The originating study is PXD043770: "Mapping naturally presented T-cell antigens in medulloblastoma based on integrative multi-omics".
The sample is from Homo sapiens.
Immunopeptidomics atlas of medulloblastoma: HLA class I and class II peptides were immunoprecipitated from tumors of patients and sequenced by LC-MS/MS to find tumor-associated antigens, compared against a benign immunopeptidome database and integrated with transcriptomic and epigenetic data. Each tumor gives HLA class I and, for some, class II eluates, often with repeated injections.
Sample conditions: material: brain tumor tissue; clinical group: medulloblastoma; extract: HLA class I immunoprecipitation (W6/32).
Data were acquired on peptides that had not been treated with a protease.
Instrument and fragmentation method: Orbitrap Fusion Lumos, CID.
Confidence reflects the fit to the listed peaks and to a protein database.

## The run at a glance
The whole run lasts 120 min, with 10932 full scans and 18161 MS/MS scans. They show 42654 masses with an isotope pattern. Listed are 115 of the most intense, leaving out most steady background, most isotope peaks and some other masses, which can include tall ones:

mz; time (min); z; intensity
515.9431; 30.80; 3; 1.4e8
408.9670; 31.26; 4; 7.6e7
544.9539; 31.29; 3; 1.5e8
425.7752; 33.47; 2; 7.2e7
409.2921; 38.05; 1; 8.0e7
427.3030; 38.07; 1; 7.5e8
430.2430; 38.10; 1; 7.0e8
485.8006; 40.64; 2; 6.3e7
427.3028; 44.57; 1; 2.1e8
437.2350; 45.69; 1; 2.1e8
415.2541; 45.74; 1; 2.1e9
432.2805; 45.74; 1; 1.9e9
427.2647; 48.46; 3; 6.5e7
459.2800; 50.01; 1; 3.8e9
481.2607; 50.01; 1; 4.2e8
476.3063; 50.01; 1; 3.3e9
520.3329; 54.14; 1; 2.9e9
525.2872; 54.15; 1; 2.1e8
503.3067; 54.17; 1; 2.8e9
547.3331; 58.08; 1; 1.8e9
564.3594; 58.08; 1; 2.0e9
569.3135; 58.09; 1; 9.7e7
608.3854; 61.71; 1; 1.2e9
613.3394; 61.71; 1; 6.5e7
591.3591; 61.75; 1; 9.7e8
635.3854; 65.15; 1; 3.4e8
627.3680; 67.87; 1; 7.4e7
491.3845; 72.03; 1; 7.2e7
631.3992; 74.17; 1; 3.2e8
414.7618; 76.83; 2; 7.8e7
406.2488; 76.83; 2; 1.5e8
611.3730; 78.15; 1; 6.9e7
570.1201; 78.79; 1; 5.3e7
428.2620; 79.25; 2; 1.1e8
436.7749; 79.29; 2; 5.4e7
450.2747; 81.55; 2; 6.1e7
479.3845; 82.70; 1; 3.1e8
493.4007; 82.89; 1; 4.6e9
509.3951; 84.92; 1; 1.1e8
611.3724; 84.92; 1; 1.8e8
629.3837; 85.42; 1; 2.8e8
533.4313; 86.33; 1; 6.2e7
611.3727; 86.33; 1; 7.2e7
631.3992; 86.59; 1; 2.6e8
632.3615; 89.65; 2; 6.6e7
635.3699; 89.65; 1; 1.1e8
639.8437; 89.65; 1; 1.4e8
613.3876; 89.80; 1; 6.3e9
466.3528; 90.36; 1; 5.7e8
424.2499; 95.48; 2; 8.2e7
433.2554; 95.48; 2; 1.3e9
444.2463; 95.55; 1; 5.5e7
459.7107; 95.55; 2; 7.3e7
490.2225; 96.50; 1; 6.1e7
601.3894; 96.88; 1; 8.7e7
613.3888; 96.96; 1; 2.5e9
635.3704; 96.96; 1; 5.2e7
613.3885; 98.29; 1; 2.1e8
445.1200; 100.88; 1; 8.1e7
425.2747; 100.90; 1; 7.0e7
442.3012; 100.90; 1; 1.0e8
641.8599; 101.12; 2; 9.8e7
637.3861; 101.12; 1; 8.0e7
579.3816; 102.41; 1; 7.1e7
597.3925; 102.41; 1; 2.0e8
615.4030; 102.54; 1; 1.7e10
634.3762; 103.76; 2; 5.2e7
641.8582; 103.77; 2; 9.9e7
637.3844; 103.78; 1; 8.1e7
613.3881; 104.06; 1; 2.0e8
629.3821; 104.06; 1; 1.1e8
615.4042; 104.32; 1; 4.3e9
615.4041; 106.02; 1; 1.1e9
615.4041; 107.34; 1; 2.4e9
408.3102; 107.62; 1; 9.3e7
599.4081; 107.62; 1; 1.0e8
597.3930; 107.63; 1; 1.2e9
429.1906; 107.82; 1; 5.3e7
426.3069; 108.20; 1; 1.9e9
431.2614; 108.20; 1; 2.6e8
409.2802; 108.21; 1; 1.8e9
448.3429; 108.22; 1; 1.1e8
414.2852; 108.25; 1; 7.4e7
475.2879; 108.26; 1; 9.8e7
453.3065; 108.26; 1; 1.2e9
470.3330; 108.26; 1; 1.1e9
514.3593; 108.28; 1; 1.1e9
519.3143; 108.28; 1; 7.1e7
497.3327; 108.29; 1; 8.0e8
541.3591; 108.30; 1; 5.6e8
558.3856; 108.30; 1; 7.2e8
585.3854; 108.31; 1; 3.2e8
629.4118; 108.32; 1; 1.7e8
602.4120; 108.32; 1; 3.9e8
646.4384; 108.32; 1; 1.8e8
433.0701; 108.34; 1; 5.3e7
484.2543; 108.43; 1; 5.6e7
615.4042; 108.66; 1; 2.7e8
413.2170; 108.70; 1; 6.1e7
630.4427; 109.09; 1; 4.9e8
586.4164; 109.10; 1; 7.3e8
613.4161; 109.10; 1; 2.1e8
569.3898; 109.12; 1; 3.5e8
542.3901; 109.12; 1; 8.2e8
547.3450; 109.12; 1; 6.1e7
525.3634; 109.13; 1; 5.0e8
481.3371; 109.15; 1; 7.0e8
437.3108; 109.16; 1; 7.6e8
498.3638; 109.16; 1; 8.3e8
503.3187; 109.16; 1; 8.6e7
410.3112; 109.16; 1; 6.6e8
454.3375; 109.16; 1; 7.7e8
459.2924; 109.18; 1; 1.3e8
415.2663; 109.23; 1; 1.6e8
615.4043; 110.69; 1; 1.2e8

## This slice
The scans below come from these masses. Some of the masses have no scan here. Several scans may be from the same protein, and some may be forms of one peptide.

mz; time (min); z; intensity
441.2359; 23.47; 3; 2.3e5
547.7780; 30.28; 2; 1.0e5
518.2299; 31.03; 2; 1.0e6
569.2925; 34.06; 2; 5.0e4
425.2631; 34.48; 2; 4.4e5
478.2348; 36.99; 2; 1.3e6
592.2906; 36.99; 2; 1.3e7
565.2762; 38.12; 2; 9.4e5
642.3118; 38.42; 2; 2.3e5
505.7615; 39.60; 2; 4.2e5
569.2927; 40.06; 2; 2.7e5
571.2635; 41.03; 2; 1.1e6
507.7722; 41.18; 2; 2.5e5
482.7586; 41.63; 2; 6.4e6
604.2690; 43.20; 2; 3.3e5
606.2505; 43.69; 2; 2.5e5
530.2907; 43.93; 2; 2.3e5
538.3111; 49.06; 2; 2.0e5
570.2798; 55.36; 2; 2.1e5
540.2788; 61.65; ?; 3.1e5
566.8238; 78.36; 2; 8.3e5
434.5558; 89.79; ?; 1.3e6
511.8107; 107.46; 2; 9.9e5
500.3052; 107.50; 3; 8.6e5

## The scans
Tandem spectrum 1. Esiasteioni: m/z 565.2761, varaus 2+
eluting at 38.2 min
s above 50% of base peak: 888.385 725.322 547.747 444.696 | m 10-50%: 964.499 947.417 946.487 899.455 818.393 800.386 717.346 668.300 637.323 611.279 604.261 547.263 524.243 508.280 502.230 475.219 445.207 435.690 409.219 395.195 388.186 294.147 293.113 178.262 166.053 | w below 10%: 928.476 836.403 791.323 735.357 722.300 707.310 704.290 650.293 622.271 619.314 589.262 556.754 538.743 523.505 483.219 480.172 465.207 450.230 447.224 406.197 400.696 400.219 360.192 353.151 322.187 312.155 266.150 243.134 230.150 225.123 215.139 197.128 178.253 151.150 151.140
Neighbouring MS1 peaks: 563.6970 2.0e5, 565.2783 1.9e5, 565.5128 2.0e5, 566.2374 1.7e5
Candidate: ETVYELTKM[+15.9949]
Probability: 0.99
From: Mothers against decapentaplegic homolog 1 (SMAD1, Q15797)
Labelled peaks: 964.50: b8, 508.28: y4, 800.39: y6, 818.39: b7-H2O, 395.20: y3, 637.32: y5, 604.26: b5-H2O, 294.15: y2, 717.35: b6-H2O, 475.22: b4-H2O, 166.05: y1, 899.46: y7, 946.49: b8-H2O, 836.40: b7, 312.16: b3-H2O, 735.36: b6, 400.70: y6++, 619.31: y5-H2O, 622.27: b5, 450.23: y7++, 230.15: y2-CH4SO
Likely interfering peptide: EIYGGSDSRF [z=2] - 243.13: b2, 322.19: y2, 406.20: b3, 409.22: y3, 524.24: y4, 611.28: y5, 668.30: y6, 722.30: b7, 725.32: y7, 888.39: y8

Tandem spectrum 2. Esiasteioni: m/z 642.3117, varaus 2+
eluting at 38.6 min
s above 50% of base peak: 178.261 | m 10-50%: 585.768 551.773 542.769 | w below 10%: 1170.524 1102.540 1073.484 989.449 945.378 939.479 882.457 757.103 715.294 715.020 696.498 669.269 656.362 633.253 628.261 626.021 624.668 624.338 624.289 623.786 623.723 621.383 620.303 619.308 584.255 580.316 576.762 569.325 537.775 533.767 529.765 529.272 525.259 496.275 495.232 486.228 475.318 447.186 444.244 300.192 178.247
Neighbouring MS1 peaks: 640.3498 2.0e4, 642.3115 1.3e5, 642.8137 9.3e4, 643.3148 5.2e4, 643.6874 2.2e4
Candidate: IPKTESPEGYY
Probability: 0.99
From: Actin filament-associated protein 1-like 2 (AFAP1L2, Q8N4X5)
Labelled peaks: 585.77: y10++, 551.77: b10++, 542.77: b10-H2O++, 1102.54: b10, 939.48: b9, 656.36: b6, 882.46: b8, 715.29: y6, 569.33: b5, 1073.48: y9, 628.26: y5, 1170.52: y10, 945.38: y8, 447.19: int. PEGY, 576.76: y10-H2O++

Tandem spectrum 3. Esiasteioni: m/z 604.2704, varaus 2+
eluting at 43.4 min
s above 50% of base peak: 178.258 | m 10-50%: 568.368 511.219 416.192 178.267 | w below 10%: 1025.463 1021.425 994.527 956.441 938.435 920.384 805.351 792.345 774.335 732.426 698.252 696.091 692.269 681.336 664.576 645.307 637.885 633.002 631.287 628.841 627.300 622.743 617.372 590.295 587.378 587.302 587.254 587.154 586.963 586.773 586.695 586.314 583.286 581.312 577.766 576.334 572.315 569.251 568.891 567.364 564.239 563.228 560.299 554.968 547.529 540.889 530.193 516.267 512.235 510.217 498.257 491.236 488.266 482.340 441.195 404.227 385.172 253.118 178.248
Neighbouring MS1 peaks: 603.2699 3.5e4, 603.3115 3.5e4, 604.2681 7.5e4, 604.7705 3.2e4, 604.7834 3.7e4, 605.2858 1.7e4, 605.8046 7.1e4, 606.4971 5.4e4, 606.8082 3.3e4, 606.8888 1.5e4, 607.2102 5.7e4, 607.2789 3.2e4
Candidate: SVTDLEM[+15.9949]PHY
Probability: 0.99
From: Receptor-type tyrosine-protein phosphatase zeta (PTPRZ1, P23471)
Labelled peaks: 511.22: y8++, 416.19: y3, 692.27: y5, 563.23: y4, 1021.43: y8, 792.35: b7, 627.30: b6-H2O, 498.26: b5-H2O, 774.34: b7-H2O, 645.31: b6, 516.27: b5, 385.17: b4-H2O, 805.35: y6, 920.38: y7

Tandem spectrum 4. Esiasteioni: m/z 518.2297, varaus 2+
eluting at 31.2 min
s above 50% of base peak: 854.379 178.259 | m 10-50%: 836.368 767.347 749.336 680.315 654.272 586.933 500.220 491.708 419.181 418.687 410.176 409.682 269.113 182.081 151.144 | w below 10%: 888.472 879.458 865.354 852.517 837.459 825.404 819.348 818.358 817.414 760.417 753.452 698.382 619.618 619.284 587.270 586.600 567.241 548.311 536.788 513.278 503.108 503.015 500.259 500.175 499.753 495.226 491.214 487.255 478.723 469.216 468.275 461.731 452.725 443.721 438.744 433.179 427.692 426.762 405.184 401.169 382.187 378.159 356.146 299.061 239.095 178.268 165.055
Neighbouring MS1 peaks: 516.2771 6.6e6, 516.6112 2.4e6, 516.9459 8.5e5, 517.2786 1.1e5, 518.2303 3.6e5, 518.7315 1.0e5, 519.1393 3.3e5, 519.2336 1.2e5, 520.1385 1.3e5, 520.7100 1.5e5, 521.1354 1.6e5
Candidate: FPHSPNSSY
Probability: 0.99
From: Mothers against decapentaplegic homolog 1 (SMAD1, Q15797)
Labelled peaks: 854.38: b8, 182.08: y1, 418.69: b8-H2O++, 836.37: b8-H2O, 269.11: y2, 767.35: b7, 419.18: b8-NH3++, 749.34: b7-H2O, 680.32: b6, 654.27: y6, 427.69: b8++, 567.24: y5, 469.22: b4, 382.19: b3, 356.15: y3

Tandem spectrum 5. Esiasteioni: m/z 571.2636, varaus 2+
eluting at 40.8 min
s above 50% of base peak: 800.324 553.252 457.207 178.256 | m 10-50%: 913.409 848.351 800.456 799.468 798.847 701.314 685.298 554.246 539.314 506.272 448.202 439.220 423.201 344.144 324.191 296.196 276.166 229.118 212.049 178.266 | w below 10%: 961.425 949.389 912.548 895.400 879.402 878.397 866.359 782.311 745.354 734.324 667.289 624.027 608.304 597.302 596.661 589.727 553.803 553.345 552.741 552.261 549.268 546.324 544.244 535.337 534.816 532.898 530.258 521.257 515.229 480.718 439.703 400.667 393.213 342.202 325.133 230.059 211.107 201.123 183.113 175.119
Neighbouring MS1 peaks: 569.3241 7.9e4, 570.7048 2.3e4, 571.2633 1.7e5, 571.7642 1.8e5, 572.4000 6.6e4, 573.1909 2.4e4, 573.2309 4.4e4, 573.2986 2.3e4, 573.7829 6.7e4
Candidate: EVIDDFM[+15.9949]TR
Probability: 0.99
From: Sterol 26-hydroxylase, mitochondrial (CYP27A1, Q02318)
Labelled peaks: 800.32: y6, 457.21: y7++, 685.30: y5, 913.41: y7, 506.27: y4-CH4SO, 423.20: y3, 554.25: b5-H2O, 324.19: b3-H2O, 439.22: b4-H2O, 448.20: y7-H2O++, 229.12: b2, 276.17: y2, 701.31: b6-H2O, 344.14: int. IDD, 848.35: b7-H2O, 782.31: y6-H2O, 201.12: a2, 211.11: b2-H2O, 342.20: b3, 949.39: b8-H2O, 175.12: y1, 667.29: y5-H2O, 866.36: b7, 552.26: y4-H2O, 400.67: y6++, 895.40: y7-H2O

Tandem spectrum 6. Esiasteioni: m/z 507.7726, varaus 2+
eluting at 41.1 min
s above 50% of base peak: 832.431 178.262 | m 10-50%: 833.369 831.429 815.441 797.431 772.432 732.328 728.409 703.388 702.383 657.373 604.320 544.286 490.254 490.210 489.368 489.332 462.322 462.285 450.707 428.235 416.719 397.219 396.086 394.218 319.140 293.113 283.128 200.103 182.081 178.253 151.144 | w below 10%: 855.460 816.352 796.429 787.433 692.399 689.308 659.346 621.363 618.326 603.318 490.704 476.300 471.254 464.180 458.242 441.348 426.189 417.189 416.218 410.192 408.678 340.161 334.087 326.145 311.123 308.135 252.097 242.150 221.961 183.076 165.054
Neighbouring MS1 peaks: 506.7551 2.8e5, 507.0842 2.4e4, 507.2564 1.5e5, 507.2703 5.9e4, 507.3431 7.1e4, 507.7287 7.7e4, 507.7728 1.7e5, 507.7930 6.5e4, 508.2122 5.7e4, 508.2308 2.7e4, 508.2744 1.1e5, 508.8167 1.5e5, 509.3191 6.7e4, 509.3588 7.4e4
Candidate: AQSALFLQH
Probability: 0.99
From: Dedicator of cytokinesis protein 6 (DOCK6, Q96HP0)
Labelled peaks: 815.44: y7, 544.29: y4, 728.41: y6, 797.43: y7-H2O, 657.37: y5, 200.10: b2, 397.22: y3, 183.08: b2-NH3, 618.33: b6, 471.25: b5, 340.16: b4-H2O
Likely interfering peptide: M[+15.9949]DKLVVEY [z=2] - 182.08: y1, 311.12: y2, 410.19: y3, 603.32: b5, 702.38: b6, 831.43: b7

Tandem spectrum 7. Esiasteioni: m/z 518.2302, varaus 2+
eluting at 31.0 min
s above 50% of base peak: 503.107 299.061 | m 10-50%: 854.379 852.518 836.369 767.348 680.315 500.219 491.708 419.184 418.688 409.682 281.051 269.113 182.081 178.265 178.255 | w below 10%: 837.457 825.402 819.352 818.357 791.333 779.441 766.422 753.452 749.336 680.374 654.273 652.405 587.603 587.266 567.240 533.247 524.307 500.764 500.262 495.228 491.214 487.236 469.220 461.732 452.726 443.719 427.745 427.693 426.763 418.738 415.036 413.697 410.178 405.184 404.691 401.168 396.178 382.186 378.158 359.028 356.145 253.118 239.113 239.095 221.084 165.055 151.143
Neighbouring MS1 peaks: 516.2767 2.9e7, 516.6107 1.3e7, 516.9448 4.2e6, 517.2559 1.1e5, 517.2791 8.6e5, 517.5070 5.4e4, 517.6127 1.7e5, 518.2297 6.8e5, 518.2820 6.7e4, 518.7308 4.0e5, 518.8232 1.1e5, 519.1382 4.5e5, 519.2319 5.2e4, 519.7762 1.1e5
The same precursor as scan 4 and at about the same time. Recurring here: that scan's b7, b8, b8++, y1, y2, y3, y5 and y6.
Candidate: FPHSPNSSY
Probability: 0.99
From: Mothers against decapentaplegic homolog 1 (SMAD1, Q15797)
Labelled peaks: 854.38: b8, 182.08: y1, 418.69: b8-H2O++, 767.35: b7, 836.37: b8-H2O, 419.18: b8-NH3++, 269.11: y2, 680.32: b6, 567.24: y5, 749.34: b7-H2O, 427.69: b8++, 654.27: y6, 469.22: b4, 382.19: b3, 533.25: int. PHSPN, 791.33: y7, 356.15: y3

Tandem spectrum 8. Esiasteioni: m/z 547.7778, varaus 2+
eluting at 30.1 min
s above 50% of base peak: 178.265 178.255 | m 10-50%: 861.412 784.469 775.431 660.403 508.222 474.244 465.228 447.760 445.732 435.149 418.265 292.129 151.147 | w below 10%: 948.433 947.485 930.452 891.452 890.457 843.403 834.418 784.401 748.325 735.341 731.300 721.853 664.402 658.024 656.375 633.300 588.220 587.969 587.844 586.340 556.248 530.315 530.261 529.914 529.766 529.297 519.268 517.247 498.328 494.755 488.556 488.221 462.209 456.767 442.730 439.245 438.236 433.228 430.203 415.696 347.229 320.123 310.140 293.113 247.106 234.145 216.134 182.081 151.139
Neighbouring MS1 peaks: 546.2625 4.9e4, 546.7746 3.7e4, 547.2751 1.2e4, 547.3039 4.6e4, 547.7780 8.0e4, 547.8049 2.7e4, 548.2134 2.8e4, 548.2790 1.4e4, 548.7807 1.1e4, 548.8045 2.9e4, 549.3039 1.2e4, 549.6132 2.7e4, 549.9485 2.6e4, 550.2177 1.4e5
Candidate: FGDDNKALSK
Probability: 0.99
From: Receptor-type tyrosine-protein phosphatase zeta (PTPRZ1, P23471)
Labelled peaks: 474.24: y9++, 861.41: b8, 660.40: y6, 292.13: a3, 445.73: y8++, 775.43: y7, 418.27: y4, 435.15: b4, 948.43: b9, 234.15: y2, 947.49: y9, 891.45: y8 iso1, 890.46: y8, 320.12: b3, 748.33: b7, 347.23: y3, 930.45: y9-NH3, 216.13: y2-H2O, 731.30: b7-NH3, 843.40: b8-H2O

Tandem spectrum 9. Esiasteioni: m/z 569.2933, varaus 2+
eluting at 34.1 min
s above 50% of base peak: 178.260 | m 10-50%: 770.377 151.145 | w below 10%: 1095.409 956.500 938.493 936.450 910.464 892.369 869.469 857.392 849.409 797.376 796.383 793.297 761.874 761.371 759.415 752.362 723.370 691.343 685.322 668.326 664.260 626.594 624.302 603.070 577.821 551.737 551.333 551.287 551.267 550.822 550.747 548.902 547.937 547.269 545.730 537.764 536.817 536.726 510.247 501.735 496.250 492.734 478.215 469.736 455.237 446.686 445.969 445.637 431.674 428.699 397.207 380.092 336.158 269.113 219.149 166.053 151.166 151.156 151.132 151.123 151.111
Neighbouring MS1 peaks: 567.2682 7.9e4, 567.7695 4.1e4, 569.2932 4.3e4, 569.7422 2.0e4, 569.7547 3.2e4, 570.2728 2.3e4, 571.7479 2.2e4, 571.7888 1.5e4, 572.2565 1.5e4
Candidate: EVIQGDVKSY
Probability: 0.90
From: Xin actin-binding repeat-containing protein 2 (XIRP2, A4UGR9)
Labelled peaks: 668.33: y6, 455.24: y8++, 269.11: y2, 869.47: b8, 796.38: y7, 397.21: y3, 723.37: b7-H2O, 938.49: b9-H2O, 624.30: b6-H2O, 956.50: b9

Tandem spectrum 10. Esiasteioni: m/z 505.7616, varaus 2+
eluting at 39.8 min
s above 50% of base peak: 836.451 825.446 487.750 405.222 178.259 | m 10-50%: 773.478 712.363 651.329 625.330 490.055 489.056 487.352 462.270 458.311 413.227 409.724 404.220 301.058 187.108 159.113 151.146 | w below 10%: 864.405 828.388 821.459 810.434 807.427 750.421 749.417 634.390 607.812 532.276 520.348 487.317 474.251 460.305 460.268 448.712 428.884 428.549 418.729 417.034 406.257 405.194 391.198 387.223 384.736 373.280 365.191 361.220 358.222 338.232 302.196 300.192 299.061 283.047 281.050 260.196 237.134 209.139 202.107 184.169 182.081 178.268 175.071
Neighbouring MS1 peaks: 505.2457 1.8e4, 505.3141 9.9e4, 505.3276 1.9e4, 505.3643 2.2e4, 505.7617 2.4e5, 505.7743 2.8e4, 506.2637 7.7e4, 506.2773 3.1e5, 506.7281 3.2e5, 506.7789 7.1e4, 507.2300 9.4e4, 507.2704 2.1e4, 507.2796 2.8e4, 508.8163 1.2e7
Candidate: SSSDNFLLK
Probability: 0.99
From: Adhesion G protein-coupled receptor L4 (ADGRL4, Q9HBW9)
Labelled peaks: 836.45: y7, 409.72: y7-H2O++, 418.73: y7++, 749.42: y6, 175.07: b2, 260.20: y2, 864.41: b8, 634.39: y5, 520.35: y4, 373.28: y3
Likely interfering peptide: SVLSYTSVR [z=2] - 187.11: b2, 300.19: b3, 361.22: y3, 387.22: b4, 462.27: y4, 625.33: y5, 651.33: b6, 712.36: y6, 825.45: y7

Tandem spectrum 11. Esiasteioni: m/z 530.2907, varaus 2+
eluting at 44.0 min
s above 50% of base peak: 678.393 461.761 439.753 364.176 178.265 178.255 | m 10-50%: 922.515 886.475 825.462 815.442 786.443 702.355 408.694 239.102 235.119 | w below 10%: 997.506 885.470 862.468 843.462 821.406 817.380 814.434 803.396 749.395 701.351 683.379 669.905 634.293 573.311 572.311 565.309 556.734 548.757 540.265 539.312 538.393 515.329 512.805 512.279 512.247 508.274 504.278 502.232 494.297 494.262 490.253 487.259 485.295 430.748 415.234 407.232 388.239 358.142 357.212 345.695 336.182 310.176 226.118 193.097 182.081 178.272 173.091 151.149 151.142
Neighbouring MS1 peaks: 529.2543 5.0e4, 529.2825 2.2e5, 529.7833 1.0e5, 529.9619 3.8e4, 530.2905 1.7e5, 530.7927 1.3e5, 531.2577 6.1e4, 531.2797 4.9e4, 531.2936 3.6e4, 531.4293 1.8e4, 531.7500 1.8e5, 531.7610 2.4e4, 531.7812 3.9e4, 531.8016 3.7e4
Candidate: HPFLRGIGY
Probability: 0.99
From: Fibrocystin-L (PKHD1L1, Q86WI1)
Labelled peaks: 364.18: b3-H2O, 678.39: y6, 461.76: y8++, 439.75: b8++, 825.46: y7, 922.52: y8, 235.12: b2, 239.10: y2, 182.08: y1, 430.75: b8-H2O++, 345.70: b6-H2O++, 565.31: y5
Likely interfering peptide: ATALEYVYK [z=2] - 173.09: b2, 310.18: y2, 357.21: b4, 572.31: y4, 701.35: y5, 814.43: y6, 885.47: y7

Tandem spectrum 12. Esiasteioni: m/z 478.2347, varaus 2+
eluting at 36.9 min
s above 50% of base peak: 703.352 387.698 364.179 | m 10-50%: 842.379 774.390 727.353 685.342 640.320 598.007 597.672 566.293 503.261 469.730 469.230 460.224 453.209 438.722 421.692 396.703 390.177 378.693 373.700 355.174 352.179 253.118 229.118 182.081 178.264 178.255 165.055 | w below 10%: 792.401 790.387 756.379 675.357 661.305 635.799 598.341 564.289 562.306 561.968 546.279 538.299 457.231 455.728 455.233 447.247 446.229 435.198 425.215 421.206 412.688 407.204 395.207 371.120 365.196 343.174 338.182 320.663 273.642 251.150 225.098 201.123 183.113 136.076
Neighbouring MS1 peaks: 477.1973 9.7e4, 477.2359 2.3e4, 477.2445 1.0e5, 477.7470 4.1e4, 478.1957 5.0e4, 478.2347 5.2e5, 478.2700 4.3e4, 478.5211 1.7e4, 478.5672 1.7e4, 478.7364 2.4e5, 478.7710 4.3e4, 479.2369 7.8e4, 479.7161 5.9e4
Candidate: LDSHIHAY
Probability: 0.99
From: Receptor-type tyrosine-protein phosphatase zeta (PTPRZ1, P23471)
Labelled peaks: 364.18: y6++, 387.70: b7++, 703.35: b6, 727.35: y6, 253.12: y2, 503.26: y4, 421.69: y7++, 378.69: b7-H2O++, 774.39: b7, 390.18: y3, 182.08: y1, 352.18: b6++, 685.34: b6-H2O, 355.17: y6-H2O++, 640.32: y5, 453.21: b4, 229.12: b2, 469.73: precursor-H2O++ iso1, 566.29: b5, 469.23: precursor-H2O++, 842.38: y7, 338.18: int. SHI, 251.15: int. HI, 412.69: y7-H2O++, 675.36: a6, 225.10: int. SH, 201.12: a2, 435.20: b4-H2O, 343.17: b6-H2O++, 756.38: b7-H2O, 425.22: a4, 320.66: y5++, 136.08: imm. Y, 538.30: a5

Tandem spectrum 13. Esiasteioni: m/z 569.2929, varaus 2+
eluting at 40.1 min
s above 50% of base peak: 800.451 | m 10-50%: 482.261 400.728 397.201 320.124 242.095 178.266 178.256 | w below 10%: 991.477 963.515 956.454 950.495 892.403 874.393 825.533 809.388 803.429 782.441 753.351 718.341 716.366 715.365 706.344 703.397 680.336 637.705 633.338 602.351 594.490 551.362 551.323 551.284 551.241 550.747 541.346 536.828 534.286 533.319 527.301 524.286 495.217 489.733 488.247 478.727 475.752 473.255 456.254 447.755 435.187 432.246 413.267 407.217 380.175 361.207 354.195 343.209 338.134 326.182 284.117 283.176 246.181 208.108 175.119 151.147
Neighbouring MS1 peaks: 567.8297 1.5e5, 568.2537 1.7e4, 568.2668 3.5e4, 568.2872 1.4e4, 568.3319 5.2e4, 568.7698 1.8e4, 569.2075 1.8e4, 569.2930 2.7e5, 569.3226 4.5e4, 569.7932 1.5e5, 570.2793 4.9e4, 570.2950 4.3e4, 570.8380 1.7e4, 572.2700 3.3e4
Candidate: SSYPTGLADVK
Probability: 0.99
From: Pro-adrenomedullin (ADM, P35318)
Labelled peaks: 800.45: y8, 482.26: y9++, 320.12: b3-H2O, 400.73: y8++, 963.52: y9, 338.13: b3, 432.25: y4, 246.18: y2, 892.40: b9, 706.34: b7, 703.40: y7, 782.44: y8-H2O, 602.35: y6, 874.39: b9-H2O, 473.26: y9-H2O++, 361.21: y3, 991.48: b10, 435.19: b4

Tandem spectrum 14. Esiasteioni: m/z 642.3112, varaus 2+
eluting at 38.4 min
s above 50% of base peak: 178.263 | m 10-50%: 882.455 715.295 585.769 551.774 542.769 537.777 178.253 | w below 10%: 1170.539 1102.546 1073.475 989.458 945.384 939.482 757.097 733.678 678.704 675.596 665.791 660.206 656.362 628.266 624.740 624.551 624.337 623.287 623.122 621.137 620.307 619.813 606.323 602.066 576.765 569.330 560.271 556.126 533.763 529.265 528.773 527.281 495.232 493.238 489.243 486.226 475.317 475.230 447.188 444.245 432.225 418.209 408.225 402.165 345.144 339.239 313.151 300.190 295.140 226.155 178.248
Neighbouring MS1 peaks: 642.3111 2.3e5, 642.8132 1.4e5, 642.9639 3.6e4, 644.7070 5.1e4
Same precursor as scan 2 and at about the same time. Recurring here: that scan's b10, b10++, y5, y6, y8, y9, y10 and y10++.
Candidate: IPKTESPEGYY
Probability: 0.99
From: Actin filament-associated protein 1-like 2 (AFAP1L2, Q8N4X5)
Labelled peaks: 585.77: y10++, 551.77: b10++, 542.77: b10-H2O++, 715.30: y6, 882.46: b8, 1102.55: b10, 656.36: b6, 628.27: y5, 569.33: b5, 939.48: b9, 1073.48: y9, 1170.54: y10, 945.38: y8, 402.17: y3, 576.77: y10-H2O++, 345.14: y2, 447.19: int. PEGY, 339.24: b3, 226.16: int. PK

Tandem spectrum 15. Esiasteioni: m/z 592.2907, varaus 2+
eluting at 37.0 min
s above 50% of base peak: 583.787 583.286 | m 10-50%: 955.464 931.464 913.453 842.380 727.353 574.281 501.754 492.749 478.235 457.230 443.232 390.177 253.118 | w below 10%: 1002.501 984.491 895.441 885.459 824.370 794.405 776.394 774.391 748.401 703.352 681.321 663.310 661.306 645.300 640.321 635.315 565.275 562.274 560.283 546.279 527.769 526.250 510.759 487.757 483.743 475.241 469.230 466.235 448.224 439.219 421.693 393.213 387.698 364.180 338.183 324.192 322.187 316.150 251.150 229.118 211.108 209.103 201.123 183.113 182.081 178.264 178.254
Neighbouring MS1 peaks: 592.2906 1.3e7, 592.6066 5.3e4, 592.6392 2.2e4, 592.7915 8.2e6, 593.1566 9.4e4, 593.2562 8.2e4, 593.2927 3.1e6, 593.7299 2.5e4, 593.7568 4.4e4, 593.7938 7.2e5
Relative to scan 12, the neutral mass is about 228.11 Da heavier. Shared peaks include that scan's y1, y2, y3, y5, y6, y6++, y7 and y7++. Moved by the same mass, divided by the ion's charge: that scan's b2 to 457.23 (b4 here), b4 to 681.32 (b6 here), b5 to 794.41 (b7 here), b6 to 931.46 (b8 here), b6++ to 466.24 (b8++ here).
Candidate: EVLDSHIHAY
Probability: 0.99
From: Receptor-type tyrosine-protein phosphatase zeta (PTPRZ1, P23471)
Labelled peaks: 583.79: precursor-H2O++ iso1, 583.29: precursor-H2O++, 457.23: b4, 492.75: b9-H2O++, 501.75: b9++, 478.24: y8++, 842.38: y7, 913.45: b8-H2O, 727.35: y6, 955.46: y8, 253.12: y2, 390.18: y3, 931.46: b8, 640.32: y5, 776.39: b7-H2O, 663.31: b6-H2O, 466.24: b8++, 794.41: b7, 364.18: y6++, 421.69: y7++, 229.12: b2, 201.12: a2, 681.32: b6, 527.77: y9++, 439.22: b4-H2O, 984.49: b9-H2O, 182.08: y1, 324.19: b3-H2O, 469.23: y8-H2O++, 526.25: b5-H2O, 211.11: b2-H2O, 1002.50: b9, 251.15: int. HI, 209.10: int. HA, 475.24: int. SHIH, 316.15: int. LDS, 338.18: int. SHI, 322.19: int. IHA, 824.37: y7-H2O

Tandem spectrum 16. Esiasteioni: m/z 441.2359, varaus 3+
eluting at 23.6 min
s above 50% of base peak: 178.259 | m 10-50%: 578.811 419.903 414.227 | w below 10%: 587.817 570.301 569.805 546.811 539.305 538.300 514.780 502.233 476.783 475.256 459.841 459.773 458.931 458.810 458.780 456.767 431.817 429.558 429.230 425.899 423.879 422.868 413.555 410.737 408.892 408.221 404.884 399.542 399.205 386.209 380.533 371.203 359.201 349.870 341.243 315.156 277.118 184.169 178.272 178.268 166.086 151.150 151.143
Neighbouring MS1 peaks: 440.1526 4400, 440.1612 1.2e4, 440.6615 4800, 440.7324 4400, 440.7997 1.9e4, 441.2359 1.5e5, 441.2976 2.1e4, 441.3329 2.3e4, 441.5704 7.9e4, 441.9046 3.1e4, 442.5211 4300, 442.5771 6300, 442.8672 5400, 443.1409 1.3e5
Candidate: M[+15.9949]PKEKRELQF
Probability: 0.99
From: Solute carrier organic anion transporter family member 2B1 (SLCO2B1, O94956)
Labelled peaks: 578.81: b9++, 419.90: precursor-CH4SO+++, 166.09: y1, 570.30: b9-NH3++, 410.74: y6++, 539.31: y8++, 514.78: b8++, 502.23: b4, 277.12: y2-NH3, 569.81: b9-H2O++, 475.26: y7++

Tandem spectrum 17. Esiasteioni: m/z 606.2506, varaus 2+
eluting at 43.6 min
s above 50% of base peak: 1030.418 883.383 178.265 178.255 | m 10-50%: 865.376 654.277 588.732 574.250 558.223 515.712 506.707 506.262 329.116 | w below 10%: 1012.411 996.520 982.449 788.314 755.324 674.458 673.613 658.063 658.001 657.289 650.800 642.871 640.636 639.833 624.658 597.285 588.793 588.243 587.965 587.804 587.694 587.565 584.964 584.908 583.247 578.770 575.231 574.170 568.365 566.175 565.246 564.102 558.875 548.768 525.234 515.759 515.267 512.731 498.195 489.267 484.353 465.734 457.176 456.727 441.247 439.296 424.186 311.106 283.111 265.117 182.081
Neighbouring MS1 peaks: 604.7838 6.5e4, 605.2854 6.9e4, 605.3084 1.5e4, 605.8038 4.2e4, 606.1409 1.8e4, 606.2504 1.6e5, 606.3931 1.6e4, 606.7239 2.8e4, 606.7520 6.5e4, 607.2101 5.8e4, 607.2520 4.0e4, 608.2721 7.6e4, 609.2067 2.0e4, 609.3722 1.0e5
Candidate: YPYTETQM[+15.9949]Y
Probability: 0.99
From: Transcription factor RFX3 (RFX3, P48380)
Labelled peaks: 1030.42: b8, 883.38: b7, 329.12: y2, 654.28: b5, 574.25: precursor-CH4SO++, 558.22: y4, 865.38: b7-H2O, 182.08: y1, 755.32: b6, 424.19: b3, 788.31: y6, 457.18: y3, 1012.41: b8-H2O, 311.11: y2-H2O, 525.23: b4, 265.12: y2-CH4SO

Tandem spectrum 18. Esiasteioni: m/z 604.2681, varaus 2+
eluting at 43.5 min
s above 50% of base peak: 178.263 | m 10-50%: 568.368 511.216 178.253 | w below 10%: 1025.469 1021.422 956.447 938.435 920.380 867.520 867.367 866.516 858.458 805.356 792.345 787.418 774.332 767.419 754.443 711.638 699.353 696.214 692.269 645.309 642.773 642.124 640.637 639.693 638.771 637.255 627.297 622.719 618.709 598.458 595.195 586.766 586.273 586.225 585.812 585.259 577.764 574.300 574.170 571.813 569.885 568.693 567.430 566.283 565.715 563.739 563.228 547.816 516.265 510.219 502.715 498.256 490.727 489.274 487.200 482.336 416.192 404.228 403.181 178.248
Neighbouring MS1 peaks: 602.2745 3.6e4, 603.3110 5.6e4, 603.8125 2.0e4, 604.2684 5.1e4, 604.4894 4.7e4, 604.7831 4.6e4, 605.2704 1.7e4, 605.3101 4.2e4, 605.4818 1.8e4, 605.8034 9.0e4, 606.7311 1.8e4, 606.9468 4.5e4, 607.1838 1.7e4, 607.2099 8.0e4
Same precursor as scan 3 and at about the same time. Recurring here: scan 3's b7, y3, y4, y5, y6, y7, y8 and y8++.
Candidate: SVTDLEM[+15.9949]PHY
Probability: 0.99
From: Receptor-type tyrosine-protein phosphatase zeta (PTPRZ1, P23471)
Labelled peaks: 511.22: y8++, 692.27: y5, 1021.42: y8, 416.19: y3, 563.23: y4, 792.35: b7, 920.38: y7, 805.36: y6, 627.30: b6-H2O, 645.31: b6, 498.26: b5-H2O, 516.27: b5, 774.33: b7-H2O, 403.18: b4

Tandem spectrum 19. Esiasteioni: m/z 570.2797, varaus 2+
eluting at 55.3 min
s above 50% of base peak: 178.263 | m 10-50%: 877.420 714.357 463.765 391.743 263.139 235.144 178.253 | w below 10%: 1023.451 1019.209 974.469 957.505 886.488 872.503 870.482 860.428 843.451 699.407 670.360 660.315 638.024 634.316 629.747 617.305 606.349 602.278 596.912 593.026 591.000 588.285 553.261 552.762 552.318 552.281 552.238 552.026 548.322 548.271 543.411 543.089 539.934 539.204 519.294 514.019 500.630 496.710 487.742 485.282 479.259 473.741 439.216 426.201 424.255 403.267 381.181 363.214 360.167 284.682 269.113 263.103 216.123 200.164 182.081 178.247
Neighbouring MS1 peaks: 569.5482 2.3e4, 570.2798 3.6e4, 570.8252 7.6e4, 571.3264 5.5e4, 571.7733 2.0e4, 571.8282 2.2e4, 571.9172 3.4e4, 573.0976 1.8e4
Candidate: YVYPHSLNF
Probability: 0.99
From: Dedicator of cytokinesis protein 6 (DOCK6, Q96HP0)
Labelled peaks: 877.42: y7, 235.14: a2, 714.36: y6, 263.14: b2, 487.74: b8++, 860.43: b7, 974.47: b8, 426.20: b3, 617.31: y5, 439.22: y7++, 660.32: b5, 263.10: y2-NH3

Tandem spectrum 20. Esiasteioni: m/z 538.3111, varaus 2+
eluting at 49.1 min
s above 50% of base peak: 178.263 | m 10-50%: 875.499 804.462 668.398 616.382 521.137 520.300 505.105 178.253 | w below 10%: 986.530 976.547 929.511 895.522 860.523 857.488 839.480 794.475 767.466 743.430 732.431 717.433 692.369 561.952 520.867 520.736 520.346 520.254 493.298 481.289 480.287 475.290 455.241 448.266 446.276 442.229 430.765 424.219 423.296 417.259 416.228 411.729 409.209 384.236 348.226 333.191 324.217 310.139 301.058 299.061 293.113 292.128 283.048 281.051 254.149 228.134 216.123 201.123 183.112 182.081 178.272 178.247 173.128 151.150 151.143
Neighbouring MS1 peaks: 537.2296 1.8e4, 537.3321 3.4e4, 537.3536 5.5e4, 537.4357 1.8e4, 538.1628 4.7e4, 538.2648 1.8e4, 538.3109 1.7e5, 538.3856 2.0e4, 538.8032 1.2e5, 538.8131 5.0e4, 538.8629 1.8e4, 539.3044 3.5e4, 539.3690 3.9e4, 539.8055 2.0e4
Candidate: VTASTGLLWK
Probability: 0.99
From: Calcium uptake protein 1, mitochondrial (MICU1, Q9BPX6)
Labelled peaks: 875.50: y8, 804.46: y7, 616.38: y5, 201.12: b2, 333.19: y2, 717.43: y6, 254.15: b3-H2O, 173.13: a2, 976.55: y9, 183.11: b2-H2O, 929.51: b9, 446.28: y3, 857.49: y8-H2O, 743.43: b8, 442.23: b5-H2O
Likely interfering peptide: DTKPLIVQY [z=2] - 182.08: y1, 310.14: y2, 409.21: y3, 668.40: b6, 732.43: y6, 767.47: b7, 860.52: y7, 895.52: b8

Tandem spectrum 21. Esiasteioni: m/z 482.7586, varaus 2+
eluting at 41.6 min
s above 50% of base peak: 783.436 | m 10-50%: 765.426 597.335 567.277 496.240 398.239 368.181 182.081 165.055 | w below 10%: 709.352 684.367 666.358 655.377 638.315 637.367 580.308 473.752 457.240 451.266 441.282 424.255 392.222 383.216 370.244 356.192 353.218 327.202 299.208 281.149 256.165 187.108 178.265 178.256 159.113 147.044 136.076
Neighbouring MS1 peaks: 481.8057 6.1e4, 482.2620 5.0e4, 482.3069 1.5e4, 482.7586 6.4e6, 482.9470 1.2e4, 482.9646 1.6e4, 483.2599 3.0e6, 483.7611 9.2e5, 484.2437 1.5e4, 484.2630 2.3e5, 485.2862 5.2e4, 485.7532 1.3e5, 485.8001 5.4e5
Candidate: AVNALQSVY
Probability: 0.99
From: Carboxypeptidase A6 (CPA6, Q8N4T0)
Labelled peaks: 783.44: b8, 597.34: b6, 182.08: y1, 368.18: y3, 496.24: y4, 398.24: int. VNAL, 765.43: b8-H2O, 684.37: b7, 356.19: b4, 580.31: b6-NH3, 281.15: y2, 187.11: int. SV, 159.11: int. SV-CO, 666.36: b7-H2O, 473.75: precursor-H2O++, 136.08: imm. Y, 451.27: b5-H2O

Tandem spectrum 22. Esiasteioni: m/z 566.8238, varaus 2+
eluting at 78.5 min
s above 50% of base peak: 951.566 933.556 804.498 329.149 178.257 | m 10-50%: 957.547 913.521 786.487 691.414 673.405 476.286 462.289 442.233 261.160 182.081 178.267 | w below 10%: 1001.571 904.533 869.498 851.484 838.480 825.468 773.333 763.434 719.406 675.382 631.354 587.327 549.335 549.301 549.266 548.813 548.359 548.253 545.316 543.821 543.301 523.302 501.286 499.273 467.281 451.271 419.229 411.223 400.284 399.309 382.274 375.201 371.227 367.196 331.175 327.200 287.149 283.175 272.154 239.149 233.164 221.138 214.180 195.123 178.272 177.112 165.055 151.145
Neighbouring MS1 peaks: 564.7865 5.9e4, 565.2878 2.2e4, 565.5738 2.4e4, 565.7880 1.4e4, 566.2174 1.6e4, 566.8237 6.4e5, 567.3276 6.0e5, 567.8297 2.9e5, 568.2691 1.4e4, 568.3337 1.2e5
Candidate: EVVHLILFY
Probability: 0.95
From: MMS19 nucleotide excision repair protein homolog (MMS19, Q96T76)
Labelled peaks: 951.57: b8, 329.15: y2, 804.50: b7, 933.56: b8-H2O, 691.41: b6, 786.49: b7-H2O, 442.23: y3, 182.08: y1, 476.29: b8++, 673.41: b6-H2O, 261.16: int. LF, 467.28: b8-H2O++, 233.16: int. LF-CO, 904.53: y7

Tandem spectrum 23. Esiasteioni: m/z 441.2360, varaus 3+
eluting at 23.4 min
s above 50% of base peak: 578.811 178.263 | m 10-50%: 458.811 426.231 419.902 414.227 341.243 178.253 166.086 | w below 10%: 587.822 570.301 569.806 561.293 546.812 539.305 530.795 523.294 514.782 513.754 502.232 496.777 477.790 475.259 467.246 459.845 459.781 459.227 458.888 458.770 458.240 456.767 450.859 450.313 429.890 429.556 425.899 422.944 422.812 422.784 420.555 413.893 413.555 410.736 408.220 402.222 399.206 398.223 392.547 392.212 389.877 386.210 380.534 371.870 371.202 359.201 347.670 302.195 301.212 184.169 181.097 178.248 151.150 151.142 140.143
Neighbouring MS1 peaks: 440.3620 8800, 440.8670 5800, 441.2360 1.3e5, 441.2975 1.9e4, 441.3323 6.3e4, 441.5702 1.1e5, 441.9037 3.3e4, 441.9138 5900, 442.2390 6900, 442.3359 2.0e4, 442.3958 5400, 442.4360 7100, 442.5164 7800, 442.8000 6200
Same precursor as scan 16 and at about the same time. Recurring here: that scan's b4, b8++, b9++, y1, y6++, y7++ and y8++.
Candidate: M[+15.9949]PKEKRELQF
Probability: 0.99
From: Solute carrier organic anion transporter family member 2B1 (SLCO2B1, O94956)
Labelled peaks: 578.81: b9++, 419.90: precursor-CH4SO+++, 166.09: y1, 410.74: y6++, 570.30: b9-NH3++, 539.31: y8++, 514.78: b8++, 402.22: y6-NH3++, 181.10: b2-CH4SO, 569.81: b9-H2O++, 475.26: y7++, 502.23: b4, 530.80: y8-NH3++, 458.24: b7++

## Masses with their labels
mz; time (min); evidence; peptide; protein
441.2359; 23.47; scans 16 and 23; M[+15.9949]PKEKRELQF; SLCO2B1
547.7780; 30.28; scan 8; FGDDNKALSK; PTPRZ1
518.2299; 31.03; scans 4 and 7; FPHSPNSSY; SMAD1
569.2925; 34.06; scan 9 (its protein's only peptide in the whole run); EVIQGDVKSY; XIRP2 (rests on one peptide)
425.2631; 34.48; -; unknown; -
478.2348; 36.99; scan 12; LDSHIHAY; PTPRZ1
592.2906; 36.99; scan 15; EVLDSHIHAY; PTPRZ1
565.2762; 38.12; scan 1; ETVYELTKM[+15.9949]; SMAD1
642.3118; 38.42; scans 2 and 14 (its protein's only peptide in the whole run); IPKTESPEGYY; AFAP1L2 (rests on one peptide)
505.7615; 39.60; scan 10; SSSDNFLLK; ADGRL4
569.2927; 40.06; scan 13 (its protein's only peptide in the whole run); SSYPTGLADVK; ADM (rests on one peptide)
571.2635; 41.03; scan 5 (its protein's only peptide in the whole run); EVIDDFM[+15.9949]TR; CYP27A1 (rests on one peptide)
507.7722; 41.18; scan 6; AQSALFLQH; DOCK6
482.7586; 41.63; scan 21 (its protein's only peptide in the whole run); AVNALQSVY; CPA6 (rests on one peptide)
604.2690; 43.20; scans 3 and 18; SVTDLEM[+15.9949]PHY; PTPRZ1
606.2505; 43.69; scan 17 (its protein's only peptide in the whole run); YPYTETQM[+15.9949]Y; RFX3 (rests on one peptide)
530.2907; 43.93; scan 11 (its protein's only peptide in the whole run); HPFLRGIGY; PKHD1L1 (rests on one peptide)
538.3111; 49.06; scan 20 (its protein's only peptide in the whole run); VTASTGLLWK; MICU1 (rests on one peptide)
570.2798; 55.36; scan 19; YVYPHSLNF; DOCK6
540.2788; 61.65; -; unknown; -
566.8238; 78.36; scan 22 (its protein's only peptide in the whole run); EVVHLILFY; MMS19 (rests on one peptide)
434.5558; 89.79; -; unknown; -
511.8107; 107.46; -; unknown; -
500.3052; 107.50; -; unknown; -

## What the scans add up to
- Scans 1, 4 and 7: 2 peptides of Mothers against decapentaplegic homolog 1 (SMAD1, Q15797). These scans cover residues 184-192 and 401-409 of its 465 residues.
- Scans 3, 8, 12, 15 and 18: 4 peptides of Receptor-type tyrosine-protein phosphatase zeta (PTPRZ1, P23471). These scans cover residues 704-713, 1034-1043 and 1999-2008 of its 2315 residues.
- Scans 6 and 19: 2 peptides of Dedicator of cytokinesis protein 6 (DOCK6, Q96HP0). These scans cover residues 552-560 and 1427-1435 of its 2047 residues.